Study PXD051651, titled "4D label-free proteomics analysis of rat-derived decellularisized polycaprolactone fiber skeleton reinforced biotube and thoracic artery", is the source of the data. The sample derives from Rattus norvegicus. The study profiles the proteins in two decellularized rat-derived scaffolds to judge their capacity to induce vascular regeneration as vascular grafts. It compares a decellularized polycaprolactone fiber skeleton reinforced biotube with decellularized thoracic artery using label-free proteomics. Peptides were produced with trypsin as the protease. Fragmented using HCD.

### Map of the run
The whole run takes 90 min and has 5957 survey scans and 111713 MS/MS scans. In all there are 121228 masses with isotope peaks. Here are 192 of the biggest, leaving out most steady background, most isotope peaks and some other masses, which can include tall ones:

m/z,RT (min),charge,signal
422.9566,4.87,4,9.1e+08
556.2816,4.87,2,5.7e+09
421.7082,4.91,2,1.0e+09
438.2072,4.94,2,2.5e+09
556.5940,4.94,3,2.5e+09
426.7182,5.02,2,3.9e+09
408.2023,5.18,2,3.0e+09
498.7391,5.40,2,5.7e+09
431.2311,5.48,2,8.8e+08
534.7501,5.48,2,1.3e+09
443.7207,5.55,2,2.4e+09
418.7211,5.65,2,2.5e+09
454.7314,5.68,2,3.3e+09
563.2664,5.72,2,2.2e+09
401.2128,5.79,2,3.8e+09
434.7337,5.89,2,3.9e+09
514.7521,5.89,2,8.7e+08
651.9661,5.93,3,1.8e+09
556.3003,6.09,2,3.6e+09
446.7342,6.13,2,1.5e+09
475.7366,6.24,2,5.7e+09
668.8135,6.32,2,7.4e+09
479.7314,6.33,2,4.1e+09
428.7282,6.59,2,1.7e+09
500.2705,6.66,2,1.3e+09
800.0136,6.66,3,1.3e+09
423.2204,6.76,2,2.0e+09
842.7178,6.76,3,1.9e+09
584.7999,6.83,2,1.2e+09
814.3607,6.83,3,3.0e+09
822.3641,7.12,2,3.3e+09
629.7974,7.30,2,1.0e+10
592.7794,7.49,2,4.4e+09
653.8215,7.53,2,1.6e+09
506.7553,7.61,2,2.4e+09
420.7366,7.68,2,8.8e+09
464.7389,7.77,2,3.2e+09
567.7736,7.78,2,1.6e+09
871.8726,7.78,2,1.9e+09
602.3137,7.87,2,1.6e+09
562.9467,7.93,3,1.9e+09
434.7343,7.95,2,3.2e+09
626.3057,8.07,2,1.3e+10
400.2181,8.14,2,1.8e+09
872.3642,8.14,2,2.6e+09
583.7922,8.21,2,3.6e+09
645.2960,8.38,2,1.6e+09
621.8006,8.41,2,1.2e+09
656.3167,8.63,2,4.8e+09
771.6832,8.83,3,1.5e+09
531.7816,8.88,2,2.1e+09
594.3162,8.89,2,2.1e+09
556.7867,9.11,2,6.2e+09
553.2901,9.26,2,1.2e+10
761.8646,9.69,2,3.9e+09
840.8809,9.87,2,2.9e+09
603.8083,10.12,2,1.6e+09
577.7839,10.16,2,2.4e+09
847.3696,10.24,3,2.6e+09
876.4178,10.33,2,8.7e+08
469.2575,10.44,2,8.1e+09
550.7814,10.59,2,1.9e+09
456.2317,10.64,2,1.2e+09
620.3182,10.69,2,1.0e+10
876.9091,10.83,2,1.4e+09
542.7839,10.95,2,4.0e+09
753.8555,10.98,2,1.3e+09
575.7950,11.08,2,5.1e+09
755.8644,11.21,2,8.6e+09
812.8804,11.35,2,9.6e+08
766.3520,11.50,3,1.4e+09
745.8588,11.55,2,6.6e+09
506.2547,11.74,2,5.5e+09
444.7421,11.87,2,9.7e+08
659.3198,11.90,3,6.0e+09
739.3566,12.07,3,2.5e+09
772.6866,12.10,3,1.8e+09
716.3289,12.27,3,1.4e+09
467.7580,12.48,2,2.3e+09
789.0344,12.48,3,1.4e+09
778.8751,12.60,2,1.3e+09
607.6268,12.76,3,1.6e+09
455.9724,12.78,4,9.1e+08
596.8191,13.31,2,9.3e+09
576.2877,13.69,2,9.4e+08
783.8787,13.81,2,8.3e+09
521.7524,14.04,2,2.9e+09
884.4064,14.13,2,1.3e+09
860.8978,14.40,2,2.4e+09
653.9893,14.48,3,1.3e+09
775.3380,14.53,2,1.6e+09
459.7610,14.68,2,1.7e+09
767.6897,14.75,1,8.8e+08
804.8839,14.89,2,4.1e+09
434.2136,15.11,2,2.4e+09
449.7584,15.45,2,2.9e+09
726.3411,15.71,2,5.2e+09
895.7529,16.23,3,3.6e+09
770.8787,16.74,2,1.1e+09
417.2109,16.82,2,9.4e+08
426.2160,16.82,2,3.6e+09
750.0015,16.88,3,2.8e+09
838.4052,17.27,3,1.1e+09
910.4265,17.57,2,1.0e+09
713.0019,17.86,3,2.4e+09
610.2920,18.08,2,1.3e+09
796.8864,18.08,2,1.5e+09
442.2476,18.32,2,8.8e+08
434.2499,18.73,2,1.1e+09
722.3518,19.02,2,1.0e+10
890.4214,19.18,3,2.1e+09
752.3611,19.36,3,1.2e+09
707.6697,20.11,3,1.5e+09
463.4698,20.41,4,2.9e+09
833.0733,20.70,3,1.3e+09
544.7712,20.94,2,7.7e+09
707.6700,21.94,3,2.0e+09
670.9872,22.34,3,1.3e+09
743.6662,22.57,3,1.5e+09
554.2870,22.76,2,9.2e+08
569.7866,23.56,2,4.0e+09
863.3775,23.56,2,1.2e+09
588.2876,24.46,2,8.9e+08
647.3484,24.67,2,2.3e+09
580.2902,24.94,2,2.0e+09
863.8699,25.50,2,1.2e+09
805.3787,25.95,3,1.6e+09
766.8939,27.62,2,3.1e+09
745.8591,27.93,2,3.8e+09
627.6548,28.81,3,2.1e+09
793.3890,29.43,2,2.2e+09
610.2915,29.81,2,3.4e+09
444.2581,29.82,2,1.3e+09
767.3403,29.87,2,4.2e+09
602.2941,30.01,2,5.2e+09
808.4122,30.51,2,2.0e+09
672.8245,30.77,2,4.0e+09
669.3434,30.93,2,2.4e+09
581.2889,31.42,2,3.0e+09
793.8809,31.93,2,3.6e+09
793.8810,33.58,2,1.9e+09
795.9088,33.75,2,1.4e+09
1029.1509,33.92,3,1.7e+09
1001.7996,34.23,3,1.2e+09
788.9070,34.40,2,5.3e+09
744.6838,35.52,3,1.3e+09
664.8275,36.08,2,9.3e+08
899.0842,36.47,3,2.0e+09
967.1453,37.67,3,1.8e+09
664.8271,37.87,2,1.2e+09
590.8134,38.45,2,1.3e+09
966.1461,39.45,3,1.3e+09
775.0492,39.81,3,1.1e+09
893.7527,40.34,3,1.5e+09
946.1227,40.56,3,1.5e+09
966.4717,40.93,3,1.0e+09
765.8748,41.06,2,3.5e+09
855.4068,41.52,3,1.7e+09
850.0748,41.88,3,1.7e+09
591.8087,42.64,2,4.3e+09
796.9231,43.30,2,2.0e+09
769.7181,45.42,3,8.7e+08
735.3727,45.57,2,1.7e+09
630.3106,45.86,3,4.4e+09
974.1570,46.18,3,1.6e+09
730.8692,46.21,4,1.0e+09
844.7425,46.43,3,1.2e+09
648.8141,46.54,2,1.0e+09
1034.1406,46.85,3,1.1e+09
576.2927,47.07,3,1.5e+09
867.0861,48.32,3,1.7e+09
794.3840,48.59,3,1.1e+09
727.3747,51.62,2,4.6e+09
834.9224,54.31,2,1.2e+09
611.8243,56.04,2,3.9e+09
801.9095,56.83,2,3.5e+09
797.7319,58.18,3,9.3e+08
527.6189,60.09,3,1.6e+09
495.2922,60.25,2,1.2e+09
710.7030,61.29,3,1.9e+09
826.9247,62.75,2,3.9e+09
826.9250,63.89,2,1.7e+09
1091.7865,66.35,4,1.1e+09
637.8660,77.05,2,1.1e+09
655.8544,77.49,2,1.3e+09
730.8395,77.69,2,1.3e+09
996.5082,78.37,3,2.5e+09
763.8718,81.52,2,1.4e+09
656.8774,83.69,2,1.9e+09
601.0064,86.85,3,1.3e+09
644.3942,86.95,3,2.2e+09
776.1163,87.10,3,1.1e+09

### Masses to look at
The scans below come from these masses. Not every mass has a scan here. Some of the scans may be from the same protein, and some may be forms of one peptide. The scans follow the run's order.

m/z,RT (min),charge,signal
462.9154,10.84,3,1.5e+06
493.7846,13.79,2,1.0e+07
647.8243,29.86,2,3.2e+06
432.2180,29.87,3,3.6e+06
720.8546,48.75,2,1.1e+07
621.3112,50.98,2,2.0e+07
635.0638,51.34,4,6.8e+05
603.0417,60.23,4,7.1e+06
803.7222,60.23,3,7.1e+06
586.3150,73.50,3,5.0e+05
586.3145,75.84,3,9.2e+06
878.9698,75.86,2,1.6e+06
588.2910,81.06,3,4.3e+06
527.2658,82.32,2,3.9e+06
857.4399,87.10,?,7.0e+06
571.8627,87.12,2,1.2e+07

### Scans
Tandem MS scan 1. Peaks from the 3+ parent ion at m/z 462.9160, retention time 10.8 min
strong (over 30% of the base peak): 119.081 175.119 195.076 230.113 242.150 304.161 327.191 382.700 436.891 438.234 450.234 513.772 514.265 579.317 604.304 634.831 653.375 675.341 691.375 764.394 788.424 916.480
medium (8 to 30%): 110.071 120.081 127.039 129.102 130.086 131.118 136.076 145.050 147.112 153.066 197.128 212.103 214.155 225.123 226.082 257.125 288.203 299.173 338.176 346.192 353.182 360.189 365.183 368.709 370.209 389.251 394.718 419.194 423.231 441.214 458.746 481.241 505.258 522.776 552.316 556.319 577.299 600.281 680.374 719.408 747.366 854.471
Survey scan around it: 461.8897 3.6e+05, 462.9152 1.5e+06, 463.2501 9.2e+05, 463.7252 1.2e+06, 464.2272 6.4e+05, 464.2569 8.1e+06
Peak identities:
* 175.12 = y_1
* 304.16 = y_2
* 604.30 = y_5
* 675.34 = y_6
* 338.18 = y_6²⁺
* 788.42 = y_7
* 394.72 = y_7²⁺
* 916.48 = y_8
* 458.75 = y_8²⁺
* 522.78 = y_9²⁺
* 579.32 = y_10²⁺
* 230.11 = b_2
* 450.23 = y_8-NH3²⁺
* 513.77 = y_9-H2O²⁺
* 514.27 = y_9-NH3²⁺
* 634.83 = y_11-NH3²⁺
* 212.10 = b_2-H2O
* 214.16 = int(QL-CO)
* 242.15 = int(QL)
* 257.13 = int(QQ)
* 370.21 = int(QLQ)
Top hit: TQLQQIAGKDER
Assignment confidence: near certain, 99%

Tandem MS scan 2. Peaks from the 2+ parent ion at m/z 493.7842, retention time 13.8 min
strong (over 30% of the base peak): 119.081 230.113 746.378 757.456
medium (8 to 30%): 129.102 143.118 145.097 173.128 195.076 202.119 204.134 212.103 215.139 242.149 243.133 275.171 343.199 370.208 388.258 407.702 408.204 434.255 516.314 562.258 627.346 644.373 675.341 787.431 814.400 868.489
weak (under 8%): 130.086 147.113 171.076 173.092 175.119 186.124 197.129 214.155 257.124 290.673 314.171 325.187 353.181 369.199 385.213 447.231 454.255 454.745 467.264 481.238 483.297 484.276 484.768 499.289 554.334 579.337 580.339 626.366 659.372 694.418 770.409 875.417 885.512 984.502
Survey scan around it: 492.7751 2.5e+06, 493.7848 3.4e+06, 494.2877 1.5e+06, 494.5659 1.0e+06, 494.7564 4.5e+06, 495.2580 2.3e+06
Against scan 1, this peptide measures about 400.17 Da lighter. Shared peaks include scan 1's b_2. Moved by the same mass: scan 1's y_5 to 204.13 (y_2 here), y_6 to 275.17 (y_3 here), y_7 to 388.26 (y_4 here), y_8 to 516.31 (y_5 here).
Peak identities:
* 147.11 = y_1
* 204.13 = y_2
* 275.17 = y_3
* 388.26 = y_4
* 516.31 = y_5
* 644.37 = y_6
* 757.46 = y_7
* 885.51 = y_8
* 230.11 = b_2
* 343.20 = b_3
* 129.10 = y_1-H2O
* 130.09 = y_1-NH3
* 186.12 = y_2-H2O
* 499.29 = y_5-NH3
* 627.35 = y_6-NH3
* 868.49 = y_8-NH3
* 212.10 = b_2-H2O
* 325.19 = b_3-H2O
* 202.12 = a_2
* 214.16 = int(QL-CO)
* 242.15 = int(QL)
* 257.12 = int(QQ)
* 370.21 = int(QLQ)
Top hit: TQLQQIAGK
Assignment confidence: near certain, 99%
Likely interfering peptide: LEALDANSR/2 at m/z 494.76, with y_1 175.12, b_2 243.13, b_3 314.17, y_4 447.23, y_5 562.26, y_6 675.34, y_7 746.38, b_8 814.40, y_8 875.42

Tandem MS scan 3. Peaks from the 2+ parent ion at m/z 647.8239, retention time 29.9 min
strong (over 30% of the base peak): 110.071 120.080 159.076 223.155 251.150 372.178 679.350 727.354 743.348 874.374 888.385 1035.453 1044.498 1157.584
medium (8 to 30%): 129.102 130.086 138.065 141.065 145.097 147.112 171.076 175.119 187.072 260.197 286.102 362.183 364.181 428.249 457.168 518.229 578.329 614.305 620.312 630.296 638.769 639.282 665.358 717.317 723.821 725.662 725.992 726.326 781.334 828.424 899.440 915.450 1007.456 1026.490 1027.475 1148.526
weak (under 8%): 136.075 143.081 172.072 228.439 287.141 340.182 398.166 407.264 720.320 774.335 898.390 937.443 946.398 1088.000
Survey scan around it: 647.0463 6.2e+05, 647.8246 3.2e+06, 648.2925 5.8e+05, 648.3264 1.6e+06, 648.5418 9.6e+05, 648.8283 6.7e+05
Peak identities:
* 147.11 = y_1
* 260.20 = y_2
* 407.26 = y_3
* 578.33 = y_5
* 665.36 = y_6
* 828.42 = y_7
* 915.45 = y_8
* 1044.50 = y_9
* 1157.58 = y_10
* 251.15 = b_2
* 717.32 = b_6
* 774.34 = b_7
* 888.39 = b_8
* 1035.45 = b_9
* 518.23 = b_9²⁺
* 1148.53 = b_10
* 129.10 = y_1-H2O
* 130.09 = y_1-NH3
* 1026.49 = y_9-H2O
* 1027.48 = y_9-NH3
* 362.18 = b_3-H2O
* 223.16 = a_2
* 1007.46 = a_9
* 172.07 = int(GN)
* 110.07 = immonium H
* 120.08 = immonium F
* 136.08 = immonium Y
Top hit: HLESYSGNFLK
Assignment confidence: near certain, 99%

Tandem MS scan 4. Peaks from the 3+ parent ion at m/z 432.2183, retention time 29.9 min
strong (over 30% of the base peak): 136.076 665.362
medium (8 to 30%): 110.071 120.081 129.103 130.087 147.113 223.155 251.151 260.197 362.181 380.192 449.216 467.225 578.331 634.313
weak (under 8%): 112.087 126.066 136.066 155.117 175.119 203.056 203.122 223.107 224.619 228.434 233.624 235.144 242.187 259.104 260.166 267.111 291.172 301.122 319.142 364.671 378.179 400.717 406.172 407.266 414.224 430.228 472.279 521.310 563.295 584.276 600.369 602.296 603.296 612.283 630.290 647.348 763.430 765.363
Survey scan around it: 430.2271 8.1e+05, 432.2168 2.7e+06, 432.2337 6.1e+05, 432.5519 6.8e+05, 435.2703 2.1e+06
Same neutral mass as scan 3, at another charge and at about the same time. Shared peaks include that scan's b_2, y_1, y_2, y_3, y_5 and y_6.
Peak identities:
* 147.11 = y_1
* 260.20 = y_2
* 407.27 = y_3
* 521.31 = y_4
* 578.33 = y_5
* 665.36 = y_6
* 251.15 = b_2
* 380.19 = b_3
* 467.23 = b_4
* 630.29 = b_5
* 129.10 = y_1-H2O
* 130.09 = y_1-NH3
* 242.19 = y_2-H2O
* 647.35 = y_6-H2O
* 362.18 = b_3-H2O
* 449.22 = b_4-H2O
* 612.28 = b_5-H2O
* 223.16 = a_2
* 602.30 = a_5
* 259.10 = int(SGN)
* 319.14 = int(GNF)
* 406.17 = int(SGNF)
* 110.07 = immonium H
* 120.08 = immonium F
* 136.08 = immonium Y
Top hit: HLESYSGNFLK
Assignment confidence: near certain, 99%

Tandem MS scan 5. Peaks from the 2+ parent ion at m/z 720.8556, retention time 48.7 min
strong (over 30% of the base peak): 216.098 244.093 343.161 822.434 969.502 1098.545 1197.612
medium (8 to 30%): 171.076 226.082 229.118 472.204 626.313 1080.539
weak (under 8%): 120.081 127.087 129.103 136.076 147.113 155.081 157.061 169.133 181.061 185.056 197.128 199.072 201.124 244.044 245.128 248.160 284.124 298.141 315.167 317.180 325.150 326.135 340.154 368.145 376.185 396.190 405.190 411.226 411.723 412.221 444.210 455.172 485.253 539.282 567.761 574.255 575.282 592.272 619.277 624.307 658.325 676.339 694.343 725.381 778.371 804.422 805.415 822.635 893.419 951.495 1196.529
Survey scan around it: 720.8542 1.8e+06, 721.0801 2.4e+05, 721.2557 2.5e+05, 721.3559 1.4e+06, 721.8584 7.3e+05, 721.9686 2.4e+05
Peak identities:
* 147.11 = y_1
* 248.16 = y_2
* 411.23 = y_3
* 539.28 = y_4
* 626.31 = y_5
* 725.38 = y_6
* 822.43 = y_7
* 411.72 = y_7²⁺
* 969.50 = y_8
* 485.25 = y_8²⁺
* 1098.55 = y_9
* 1197.61 = y_10
* 244.09 = b_2
* 343.16 = b_3
* 472.20 = b_4
* 619.28 = b_5
* 129.10 = y_1-H2O
* 804.42 = y_7-H2O
* 805.42 = y_7-NH3
* 951.50 = y_8-H2O
* 1080.54 = y_9-H2O
* 226.08 = b_2-H2O
* 325.15 = b_3-H2O
* 326.14 = b_3-NH3
* 455.17 = b_4-NH3
* 216.10 = a_2
* 315.17 = a_3
* 444.21 = a_4
* 169.13 = int(PV-CO)
* 197.13 = int(PV)
* 201.12 = int(EV-CO)
* 229.12 = int(EV)
* 245.13 = int(FP)
* 376.19 = int(VEF)
* 412.22 = int(PVSQ)
* 575.28 = int(PVSQY)
* 120.08 = immonium F
* 136.08 = immonium Y
Top hit: NEVEFPVSQYTK
Assignment confidence: near certain, 99%

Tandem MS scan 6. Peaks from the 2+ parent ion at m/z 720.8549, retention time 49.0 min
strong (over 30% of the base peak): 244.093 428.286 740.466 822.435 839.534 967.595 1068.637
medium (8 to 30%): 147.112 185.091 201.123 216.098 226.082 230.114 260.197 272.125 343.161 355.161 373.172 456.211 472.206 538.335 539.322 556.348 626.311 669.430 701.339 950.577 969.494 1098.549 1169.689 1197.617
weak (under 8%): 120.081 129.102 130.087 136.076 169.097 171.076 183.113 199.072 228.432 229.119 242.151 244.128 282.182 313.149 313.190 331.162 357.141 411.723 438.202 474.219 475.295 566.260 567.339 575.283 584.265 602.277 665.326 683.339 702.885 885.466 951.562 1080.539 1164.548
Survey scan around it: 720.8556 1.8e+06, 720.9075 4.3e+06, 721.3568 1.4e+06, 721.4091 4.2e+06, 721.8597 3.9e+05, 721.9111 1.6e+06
The same precursor as scan 5 and at about the same time. Shared peaks include scan 5's b_4, y_1, y_5, y_7, y_7²⁺, y_8, y_9 and y_10.
Peak identities:
* 147.11 = y_1
* 626.31 = y_5
* 822.44 = y_7
* 411.72 = y_7²⁺
* 969.49 = y_8
* 1098.55 = y_9
* 1197.62 = y_10
* 244.09 = b_2
* 343.16 = b_3
* 472.21 = b_4
* 129.10 = y_1-H2O
* 130.09 = y_1-NH3
* 1080.54 = y_9-H2O
* 226.08 = b_2-H2O
* 216.10 = a_2
* 575.28 = int(PVSQY)
* 120.08 = immonium F
* 136.08 = immonium Y
Top hit: NEVEFPVSQYTK
Assignment confidence: near certain, 99%
Likely interfering peptide: GDVTTQVALQPALK/2 at m/z 720.91, with y_2 260.20, b_3 272.13, b_4 373.17, y_4 428.29, b_5 474.22, y_5 556.35, b_6 602.28, y_6 669.43, y_7 740.47, y_8 839.53, b_9 885.47, y_9 967.60, y_10 1068.64, y_11 1169.69

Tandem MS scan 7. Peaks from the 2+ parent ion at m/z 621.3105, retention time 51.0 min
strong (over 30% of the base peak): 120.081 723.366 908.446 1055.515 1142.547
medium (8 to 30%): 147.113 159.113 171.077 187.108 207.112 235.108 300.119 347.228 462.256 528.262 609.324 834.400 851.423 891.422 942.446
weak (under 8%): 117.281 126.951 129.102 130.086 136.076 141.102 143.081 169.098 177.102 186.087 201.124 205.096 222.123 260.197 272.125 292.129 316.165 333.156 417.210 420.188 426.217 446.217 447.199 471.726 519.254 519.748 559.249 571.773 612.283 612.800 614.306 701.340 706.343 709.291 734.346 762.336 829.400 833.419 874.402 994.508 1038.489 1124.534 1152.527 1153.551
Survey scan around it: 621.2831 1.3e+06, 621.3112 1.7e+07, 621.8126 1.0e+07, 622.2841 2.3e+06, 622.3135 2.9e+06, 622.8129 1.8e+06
Peak identities:
* 147.11 = y_1
* 260.20 = y_2
* 347.23 = y_3
* 462.26 = y_4
* 609.32 = y_5
* 723.37 = y_6
* 851.42 = y_7
* 426.22 = y_7²⁺
* 908.45 = y_8
* 1055.52 = y_9
* 528.26 = y_9²⁺
* 1142.55 = y_10
* 571.77 = y_10²⁺
* 187.11 = b_2
* 519.25 = b_5
* 129.10 = y_1-H2O
* 130.09 = y_1-NH3
* 706.34 = y_6-NH3
* 833.42 = y_7-H2O
* 834.40 = y_7-NH3
* 417.21 = y_7-H2O²⁺
* 891.42 = y_8-NH3
* 446.22 = y_8-NH3²⁺
* 1038.49 = y_9-NH3
* 519.75 = y_9-NH3²⁺
* 1124.53 = y_10-H2O
* 169.10 = b_2-H2O
* 316.17 = b_3-H2O
* 159.11 = a_2
* 612.80 = prec-NH3²⁺
* 177.10 = int(FG-CO)
* 186.09 = int(GQ)
* 201.12 = int(SL)
* 205.10 = int(FG)
* 207.11 = int(SF-CO)
* 235.11 = int(SF)
* 292.13 = int(SFG)
* 333.16 = int(FGQ)
* 420.19 = int(SFGQ)
* 447.20 = int(FGQN)
* 120.08 = immonium F
Top hit: VSFGQNFDSLK
Assignment confidence: near certain, 99%

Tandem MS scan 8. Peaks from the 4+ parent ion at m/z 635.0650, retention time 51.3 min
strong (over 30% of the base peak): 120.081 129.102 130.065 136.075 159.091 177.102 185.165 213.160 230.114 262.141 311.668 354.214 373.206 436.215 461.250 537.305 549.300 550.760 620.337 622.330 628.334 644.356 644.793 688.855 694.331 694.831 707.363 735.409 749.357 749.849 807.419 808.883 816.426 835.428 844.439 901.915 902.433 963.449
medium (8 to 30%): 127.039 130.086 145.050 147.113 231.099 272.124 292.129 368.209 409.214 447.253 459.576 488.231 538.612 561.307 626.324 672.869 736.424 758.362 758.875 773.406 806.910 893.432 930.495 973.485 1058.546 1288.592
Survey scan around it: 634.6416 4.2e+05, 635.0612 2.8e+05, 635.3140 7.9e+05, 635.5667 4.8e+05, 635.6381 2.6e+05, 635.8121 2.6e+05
Peak identities:
* 147.11 = y_1
* 262.14 = y_2
* 963.45 = y_8
* 550.76 = y_9²⁺
* 1288.59 = y_11
* 644.79 = y_11²⁺
* 694.33 = y_12²⁺
* 758.36 = y_13²⁺
* 808.88 = y_14²⁺
* 901.92 = y_15²⁺
* 622.33 = b_5
* 311.67 = b_5²⁺
* 735.41 = b_6
* 368.21 = b_6²⁺
* 461.25 = b_7²⁺
* 129.10 = y_1-H2O
* 130.09 = y_1-NH3
* 749.36 = y_13-H2O²⁺
* 749.85 = y_13-NH3²⁺
* 159.09 = immonium W
* 694.83 = y_12²⁺ iso1
Top hit: KIHNEIWTQVSTHAEQMELDK
Assignment confidence: near certain, 99%

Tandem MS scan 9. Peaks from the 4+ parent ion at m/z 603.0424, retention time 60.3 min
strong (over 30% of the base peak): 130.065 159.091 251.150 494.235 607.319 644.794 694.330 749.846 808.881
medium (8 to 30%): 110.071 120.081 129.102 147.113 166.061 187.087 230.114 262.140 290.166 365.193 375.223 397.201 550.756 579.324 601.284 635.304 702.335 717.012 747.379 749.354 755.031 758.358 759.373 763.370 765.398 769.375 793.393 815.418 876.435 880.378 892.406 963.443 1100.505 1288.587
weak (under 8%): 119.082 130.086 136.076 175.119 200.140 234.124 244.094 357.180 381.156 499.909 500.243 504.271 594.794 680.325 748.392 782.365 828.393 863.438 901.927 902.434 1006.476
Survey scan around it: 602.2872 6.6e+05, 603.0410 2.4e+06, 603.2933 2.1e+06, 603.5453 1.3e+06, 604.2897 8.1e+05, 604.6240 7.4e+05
Relative to scan 8, the neutral mass is about 128.09 Da lighter. The peaks in common include scan 8's y_8, y_9²⁺, y_11, y_11²⁺, y_12²⁺, y_13²⁺, y_14²⁺ and y_15²⁺. Moved by the same mass, divided by the ion's charge: scan 8's b_5 to 494.24 (b_4 here), b_6 to 607.32 (b_5 here), b_7²⁺ to 397.20 (b_6²⁺ here).
Peak identities:
* 147.11 = y_1
* 262.14 = y_2
* 375.22 = y_3
* 504.27 = y_4
* 635.30 = y_5
* 763.37 = y_6
* 892.41 = y_7
* 963.44 = y_8
* 1100.51 = y_9
* 550.76 = y_9²⁺
* 601.28 = y_10²⁺
* 1288.59 = y_11
* 644.79 = y_11²⁺
* 694.33 = y_12²⁺
* 758.36 = y_13²⁺
* 808.88 = y_14²⁺
* 901.93 = y_15²⁺
* 251.15 = b_2
* 365.19 = b_3
* 494.24 = b_4
* 607.32 = b_5
* 793.39 = b_6
* 397.20 = b_6²⁺
* 759.37 = b_13²⁺
* 129.10 = y_1-H2O
* 130.09 = y_1-NH3
* 749.35 = y_13-H2O²⁺
* 749.85 = y_13-NH3²⁺
* 876.44 = b_7-H2O
* 579.32 = a_5
* 230.11 = int(TQ)
* 244.09 = int(NE)
* 110.07 = immonium H
* 159.09 = immonium W
* 902.43 = y_15²⁺ iso1
Top hit: IHNEIWTQVSTHAEQMELDK
Assignment confidence: near certain, 99%

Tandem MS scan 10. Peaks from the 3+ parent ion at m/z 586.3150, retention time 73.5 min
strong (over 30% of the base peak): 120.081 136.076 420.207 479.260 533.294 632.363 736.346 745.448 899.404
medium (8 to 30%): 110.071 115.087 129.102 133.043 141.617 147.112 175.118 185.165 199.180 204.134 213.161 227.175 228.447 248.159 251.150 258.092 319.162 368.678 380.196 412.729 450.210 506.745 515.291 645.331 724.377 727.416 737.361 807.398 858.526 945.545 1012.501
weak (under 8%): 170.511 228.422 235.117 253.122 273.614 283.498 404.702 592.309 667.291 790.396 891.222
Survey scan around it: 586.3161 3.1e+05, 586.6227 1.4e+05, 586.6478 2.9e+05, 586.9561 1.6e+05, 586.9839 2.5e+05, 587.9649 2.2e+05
Peak identities:
* 147.11 = y_1
* 204.13 = y_2
* 319.16 = y_3
* 420.21 = y_4
* 533.29 = y_5
* 632.36 = y_6
* 745.45 = y_7
* 858.53 = y_8
* 251.15 = b_2
* 380.20 = b_3
* 479.26 = b_4
* 736.35 = b_6
* 368.68 = b_6²⁺
* 899.40 = b_7
* 450.21 = b_7²⁺
* 1012.50 = b_8
* 506.75 = b_8²⁺
* 129.10 = y_1-H2O
* 515.29 = y_5-H2O
* 185.17 = int(IV-CO)
* 199.18 = int(LI-CO)
* 213.16 = int(IV)
* 227.18 = int(LI)
* 258.09 = int(PC[Carbamidomethyl])
* 110.07 = immonium H
* 133.04 = immonium C(cam)
* 136.08 = immonium Y
Top hit: IHEVPC[Carbamidomethyl]YLIVLTDGK
Assignment confidence: near certain, 99%

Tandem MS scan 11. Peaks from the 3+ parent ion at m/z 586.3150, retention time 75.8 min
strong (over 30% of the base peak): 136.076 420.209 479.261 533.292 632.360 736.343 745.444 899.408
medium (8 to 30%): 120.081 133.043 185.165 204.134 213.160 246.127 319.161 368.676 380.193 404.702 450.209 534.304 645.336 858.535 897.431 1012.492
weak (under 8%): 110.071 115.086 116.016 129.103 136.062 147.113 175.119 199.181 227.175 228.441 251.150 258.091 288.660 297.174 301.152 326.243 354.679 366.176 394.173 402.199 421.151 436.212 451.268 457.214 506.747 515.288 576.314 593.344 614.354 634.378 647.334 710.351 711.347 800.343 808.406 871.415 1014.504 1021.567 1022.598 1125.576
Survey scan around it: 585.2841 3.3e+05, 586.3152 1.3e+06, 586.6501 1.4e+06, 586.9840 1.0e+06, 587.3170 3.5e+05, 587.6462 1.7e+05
Same precursor as scan 10, but 2 min later. The peaks in common include that scan's y_1, y_2, y_3, y_4, y_5, y_6, y_7 and y_8.
Peak identities:
* 147.11 = y_1
* 204.13 = y_2
* 319.16 = y_3
* 420.21 = y_4
* 533.29 = y_5
* 632.36 = y_6
* 745.44 = y_7
* 858.54 = y_8
* 251.15 = b_2
* 380.19 = b_3
* 479.26 = b_4
* 576.31 = b_5
* 288.66 = b_5²⁺
* 736.34 = b_6
* 368.68 = b_6²⁺
* 899.41 = b_7
* 450.21 = b_7²⁺
* 1012.49 = b_8
* 506.75 = b_8²⁺
* 1125.58 = b_9
* 129.10 = y_1-H2O
* 301.15 = y_3-H2O
* 402.20 = y_4-H2O
* 515.29 = y_5-H2O
* 614.35 = y_6-H2O
* 451.27 = a_4
* 871.42 = a_7
* 185.17 = int(IV-CO)
* 199.18 = int(LI-CO)
* 213.16 = int(IV)
* 227.18 = int(LI)
* 258.09 = int(PC[Carbamidomethyl])
* 326.24 = int(LIV)
* 366.18 = int(HEV)
* 421.15 = int(PC[Carbamidomethyl]Y)
* 110.07 = immonium H
* 133.04 = immonium C(cam)
* 136.08 = immonium Y
Top hit: IHEVPC[Carbamidomethyl]YLIVLTDGK
Assignment confidence: near certain, 99%

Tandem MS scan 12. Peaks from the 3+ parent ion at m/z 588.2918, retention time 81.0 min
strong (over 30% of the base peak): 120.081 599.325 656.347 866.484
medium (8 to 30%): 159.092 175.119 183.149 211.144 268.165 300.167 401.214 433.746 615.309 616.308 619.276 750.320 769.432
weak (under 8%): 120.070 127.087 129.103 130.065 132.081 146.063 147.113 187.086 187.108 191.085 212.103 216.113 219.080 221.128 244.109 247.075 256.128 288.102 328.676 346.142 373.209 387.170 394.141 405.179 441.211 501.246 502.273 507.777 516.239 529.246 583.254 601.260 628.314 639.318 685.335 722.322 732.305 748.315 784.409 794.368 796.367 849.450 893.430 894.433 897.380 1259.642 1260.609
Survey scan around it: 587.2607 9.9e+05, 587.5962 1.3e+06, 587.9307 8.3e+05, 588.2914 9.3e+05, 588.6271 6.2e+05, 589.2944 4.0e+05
Peak identities:
* 175.12 = y_1
* 502.27 = y_4
* 599.33 = y_5
* 300.17 = y_5²⁺
* 656.35 = y_6
* 328.68 = y_6²⁺
* 769.43 = y_7
* 866.48 = y_8
* 433.75 = y_8²⁺
* 219.08 = b_2
* 405.18 = b_4
* 619.28 = b_6
* 750.32 = b_7
* 897.38 = b_8
* 639.32 = y_6-NH3
* 849.45 = y_8-NH3
* 288.10 = b_3-H2O
* 387.17 = b_4-H2O
* 601.26 = b_6-H2O
* 732.31 = b_7-H2O
* 191.09 = a_2
* 722.32 = a_7
* 183.15 = int(PI-CO)
* 187.11 = int(SV)
* 211.14 = int(PI)
* 212.10 = int(PN)
* 247.08 = int(DM)
* 268.17 = int(PIG)
* 346.14 = int(VDM)
* 373.21 = int(SSVV)
* 394.14 = int(DMF)
* 120.08 = immonium F
Top hit: MSSVVDMFPIGPNNVR
Assignment confidence: near certain, 99%

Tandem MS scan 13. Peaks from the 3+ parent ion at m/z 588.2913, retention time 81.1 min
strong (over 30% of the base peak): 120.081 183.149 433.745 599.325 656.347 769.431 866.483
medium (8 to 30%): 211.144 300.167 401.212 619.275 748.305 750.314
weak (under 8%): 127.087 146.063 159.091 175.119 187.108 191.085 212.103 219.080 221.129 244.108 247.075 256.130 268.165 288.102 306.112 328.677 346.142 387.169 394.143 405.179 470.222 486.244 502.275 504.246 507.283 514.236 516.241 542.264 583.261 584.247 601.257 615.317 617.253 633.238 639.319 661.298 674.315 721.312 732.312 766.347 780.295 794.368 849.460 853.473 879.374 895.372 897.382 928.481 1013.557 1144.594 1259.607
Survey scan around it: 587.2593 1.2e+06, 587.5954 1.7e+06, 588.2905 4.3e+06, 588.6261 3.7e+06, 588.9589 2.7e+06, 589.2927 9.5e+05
Same precursor as scan 12 and at about the same time. Recurring here: scan 12's y_4, y_5, y_5²⁺, y_6, y_6²⁺, y_7, y_8 and y_8²⁺.
Peak identities:
* 175.12 = y_1
* 502.28 = y_4
* 599.33 = y_5
* 300.17 = y_5²⁺
* 656.35 = y_6
* 328.68 = y_6²⁺
* 769.43 = y_7
* 866.48 = y_8
* 433.75 = y_8²⁺
* 1013.56 = y_9
* 507.28 = y_9²⁺
* 1144.59 = y_10
* 219.08 = b_2
* 306.11 = b_3
* 405.18 = b_4
* 504.25 = b_5
* 619.28 = b_6
* 750.31 = b_7
* 897.38 = b_8
* 639.32 = y_6-NH3
* 849.46 = y_8-NH3
* 288.10 = b_3-H2O
* 387.17 = b_4-H2O
* 732.31 = b_7-H2O
* 879.37 = b_8-H2O
* 191.09 = a_2
* 183.15 = int(PI-CO)
* 187.11 = int(SV)
* 211.14 = int(PI)
* 212.10 = int(PN)
* 247.08 = int(DM)
* 268.17 = int(PIG)
* 346.14 = int(VDM)
* 394.14 = int(DMF)
* 120.08 = immonium F
Top hit: MSSVVDMFPIGPNNVR
Assignment confidence: near certain, 99%

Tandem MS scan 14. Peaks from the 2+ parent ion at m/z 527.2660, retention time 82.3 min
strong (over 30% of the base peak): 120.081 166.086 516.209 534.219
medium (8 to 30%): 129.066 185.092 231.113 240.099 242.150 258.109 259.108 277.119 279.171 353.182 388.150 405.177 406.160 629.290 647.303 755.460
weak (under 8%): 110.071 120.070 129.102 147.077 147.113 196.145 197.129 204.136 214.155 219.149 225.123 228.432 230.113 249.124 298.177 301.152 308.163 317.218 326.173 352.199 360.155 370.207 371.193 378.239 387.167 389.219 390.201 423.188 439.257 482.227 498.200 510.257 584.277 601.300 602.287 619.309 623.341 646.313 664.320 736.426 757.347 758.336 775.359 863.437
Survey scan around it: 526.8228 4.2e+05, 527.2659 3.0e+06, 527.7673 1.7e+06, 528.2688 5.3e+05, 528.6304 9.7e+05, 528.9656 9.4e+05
Peak identities:
* 166.09 = y_1
* 279.17 = y_2
* 277.12 = b_2
* 406.16 = b_3
* 534.22 = b_4
* 647.30 = b_5
* 775.36 = b_6
* 389.22 = y_3-H2O
* 390.20 = y_3-NH3
* 259.11 = b_2-H2O
* 388.15 = b_3-H2O
* 516.21 = b_4-H2O
* 629.29 = b_5-H2O
* 757.35 = b_6-H2O
* 758.34 = b_6-NH3
* 249.12 = a_2
* 619.31 = a_5
* 214.16 = int(QI-CO)
* 230.11 = int(EQ-CO)
* 240.10 = int(EQ-H2O)
* 242.15 = int(QI)
* 258.11 = int(EQ)
* 353.18 = int(EQI-H2O)
* 370.21 = int(QIQ)
* 371.19 = int(EQI)
* 387.17 = int(FEQ-H2O)
* 405.18 = int(FEQ)
* 120.08 = immonium F
Top hit: EFEQIQIF
Assignment confidence: near certain, 99%

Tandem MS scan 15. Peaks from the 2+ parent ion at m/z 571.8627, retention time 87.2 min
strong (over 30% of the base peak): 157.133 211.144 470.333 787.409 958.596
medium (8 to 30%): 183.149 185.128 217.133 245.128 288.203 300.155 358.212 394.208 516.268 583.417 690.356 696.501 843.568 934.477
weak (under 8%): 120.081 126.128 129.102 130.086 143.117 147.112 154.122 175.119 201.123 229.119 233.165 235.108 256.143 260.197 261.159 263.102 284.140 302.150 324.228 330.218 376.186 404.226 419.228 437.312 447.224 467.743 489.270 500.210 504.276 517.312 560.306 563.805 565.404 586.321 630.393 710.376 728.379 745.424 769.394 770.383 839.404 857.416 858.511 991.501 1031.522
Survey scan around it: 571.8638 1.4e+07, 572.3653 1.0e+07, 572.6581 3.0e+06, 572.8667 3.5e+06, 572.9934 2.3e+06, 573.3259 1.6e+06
Peak identities:
* 147.11 = y_1
* 260.20 = y_2
* 470.33 = y_4
* 583.42 = y_5
* 696.50 = y_6
* 843.57 = y_7
* 958.60 = y_8
* 185.13 = b_2
* 300.16 = b_3
* 447.22 = b_4
* 560.31 = b_5
* 129.10 = y_1-H2O
* 130.09 = y_1-NH3
* 157.13 = a_2
* 419.23 = a_4
* 324.23 = int(ILP)
* 376.19 = int(LDF)
* 437.31 = int(ILPI)
* 489.27 = int(LDFI)
* 120.08 = immonium F
Top hit: ALDFILPIIK
Assignment confidence: near certain, 99%
Likely interfering peptide: GIGTDEATIIDIITQR/3 at m/z 572.64, with y_1 175.12, y_3 404.23, y_4 517.31, y_5 630.39, y_6 745.42

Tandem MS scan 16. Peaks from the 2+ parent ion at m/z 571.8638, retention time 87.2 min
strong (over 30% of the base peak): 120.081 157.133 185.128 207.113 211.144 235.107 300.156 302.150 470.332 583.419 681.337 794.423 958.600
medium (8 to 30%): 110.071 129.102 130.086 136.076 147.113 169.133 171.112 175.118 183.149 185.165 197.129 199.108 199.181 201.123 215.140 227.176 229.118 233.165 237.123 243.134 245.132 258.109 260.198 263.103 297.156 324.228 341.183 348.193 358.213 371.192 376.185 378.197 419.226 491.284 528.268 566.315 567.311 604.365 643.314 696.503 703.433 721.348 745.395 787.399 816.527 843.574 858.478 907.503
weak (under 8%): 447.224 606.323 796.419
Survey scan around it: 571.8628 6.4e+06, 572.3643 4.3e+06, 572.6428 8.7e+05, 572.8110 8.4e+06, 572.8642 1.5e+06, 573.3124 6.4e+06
Same precursor as scan 15 and at about the same time. Recurring here: that scan's b_4, y_1, y_2, y_4, y_5, y_6, y_7 and y_8.
Peak identities:
* 147.11 = y_1
* 260.20 = y_2
* 470.33 = y_4
* 583.42 = y_5
* 696.50 = y_6
* 843.57 = y_7
* 958.60 = y_8
* 185.13 = b_2
* 300.16 = b_3
* 447.22 = b_4
* 129.10 = y_1-H2O
* 130.09 = y_1-NH3
* 157.13 = a_2
* 419.23 = a_4
* 324.23 = int(ILP)
* 376.19 = int(LDF)
* 120.08 = immonium F
Top hit: ALDFILPIIK
Assignment confidence: near certain, 99%

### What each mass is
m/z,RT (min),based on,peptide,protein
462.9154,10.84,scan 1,TQLQQIAGKDER,Col6a5
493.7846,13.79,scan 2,TQLQQIAGK,Col6a5
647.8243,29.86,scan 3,HLESYSGNFLK,Col6a5
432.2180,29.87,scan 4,HLESYSGNFLK,Col6a5
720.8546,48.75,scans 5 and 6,NEVEFPVSQYTK,Col6a5
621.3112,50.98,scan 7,VSFGQNFDSLK,Col6a5
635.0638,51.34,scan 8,KIHNEIWTQVSTHAEQMELDK,Col6a5
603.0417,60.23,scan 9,IHNEIWTQVSTHAEQMELDK,Col6a5
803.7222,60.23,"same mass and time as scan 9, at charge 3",IHNEIWTQVSTHAEQMELDK,Col6a5
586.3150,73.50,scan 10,IHEVPC[Carbamidomethyl]YLIVLTDGK,Col6a5
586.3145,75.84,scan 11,IHEVPC[Carbamidomethyl]YLIVLTDGK,Col6a5
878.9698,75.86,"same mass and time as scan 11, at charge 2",IHEVPC[Carbamidomethyl]YLIVLTDGK,Col6a5
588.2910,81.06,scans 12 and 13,MSSVVDMFPIGPNNVR,Col6a5
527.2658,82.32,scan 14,EFEQIQIF,Col6a5
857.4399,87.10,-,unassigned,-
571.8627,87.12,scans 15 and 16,ALDFILPIIK,Col6a5

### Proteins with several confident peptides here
- Scans 1, 2, 3, 4, 5, 6, 7, 8, 9, 10, 11, 12, 13, 14, 15 and 16: 11 peptides of Collagen alpha-5(VI) chain (Col6a5, A0A0G2JTX7). These scans cover residues 427-458, 483-506, 516-527, 550-559, 566-580 and 610-632 of its 2635 residues.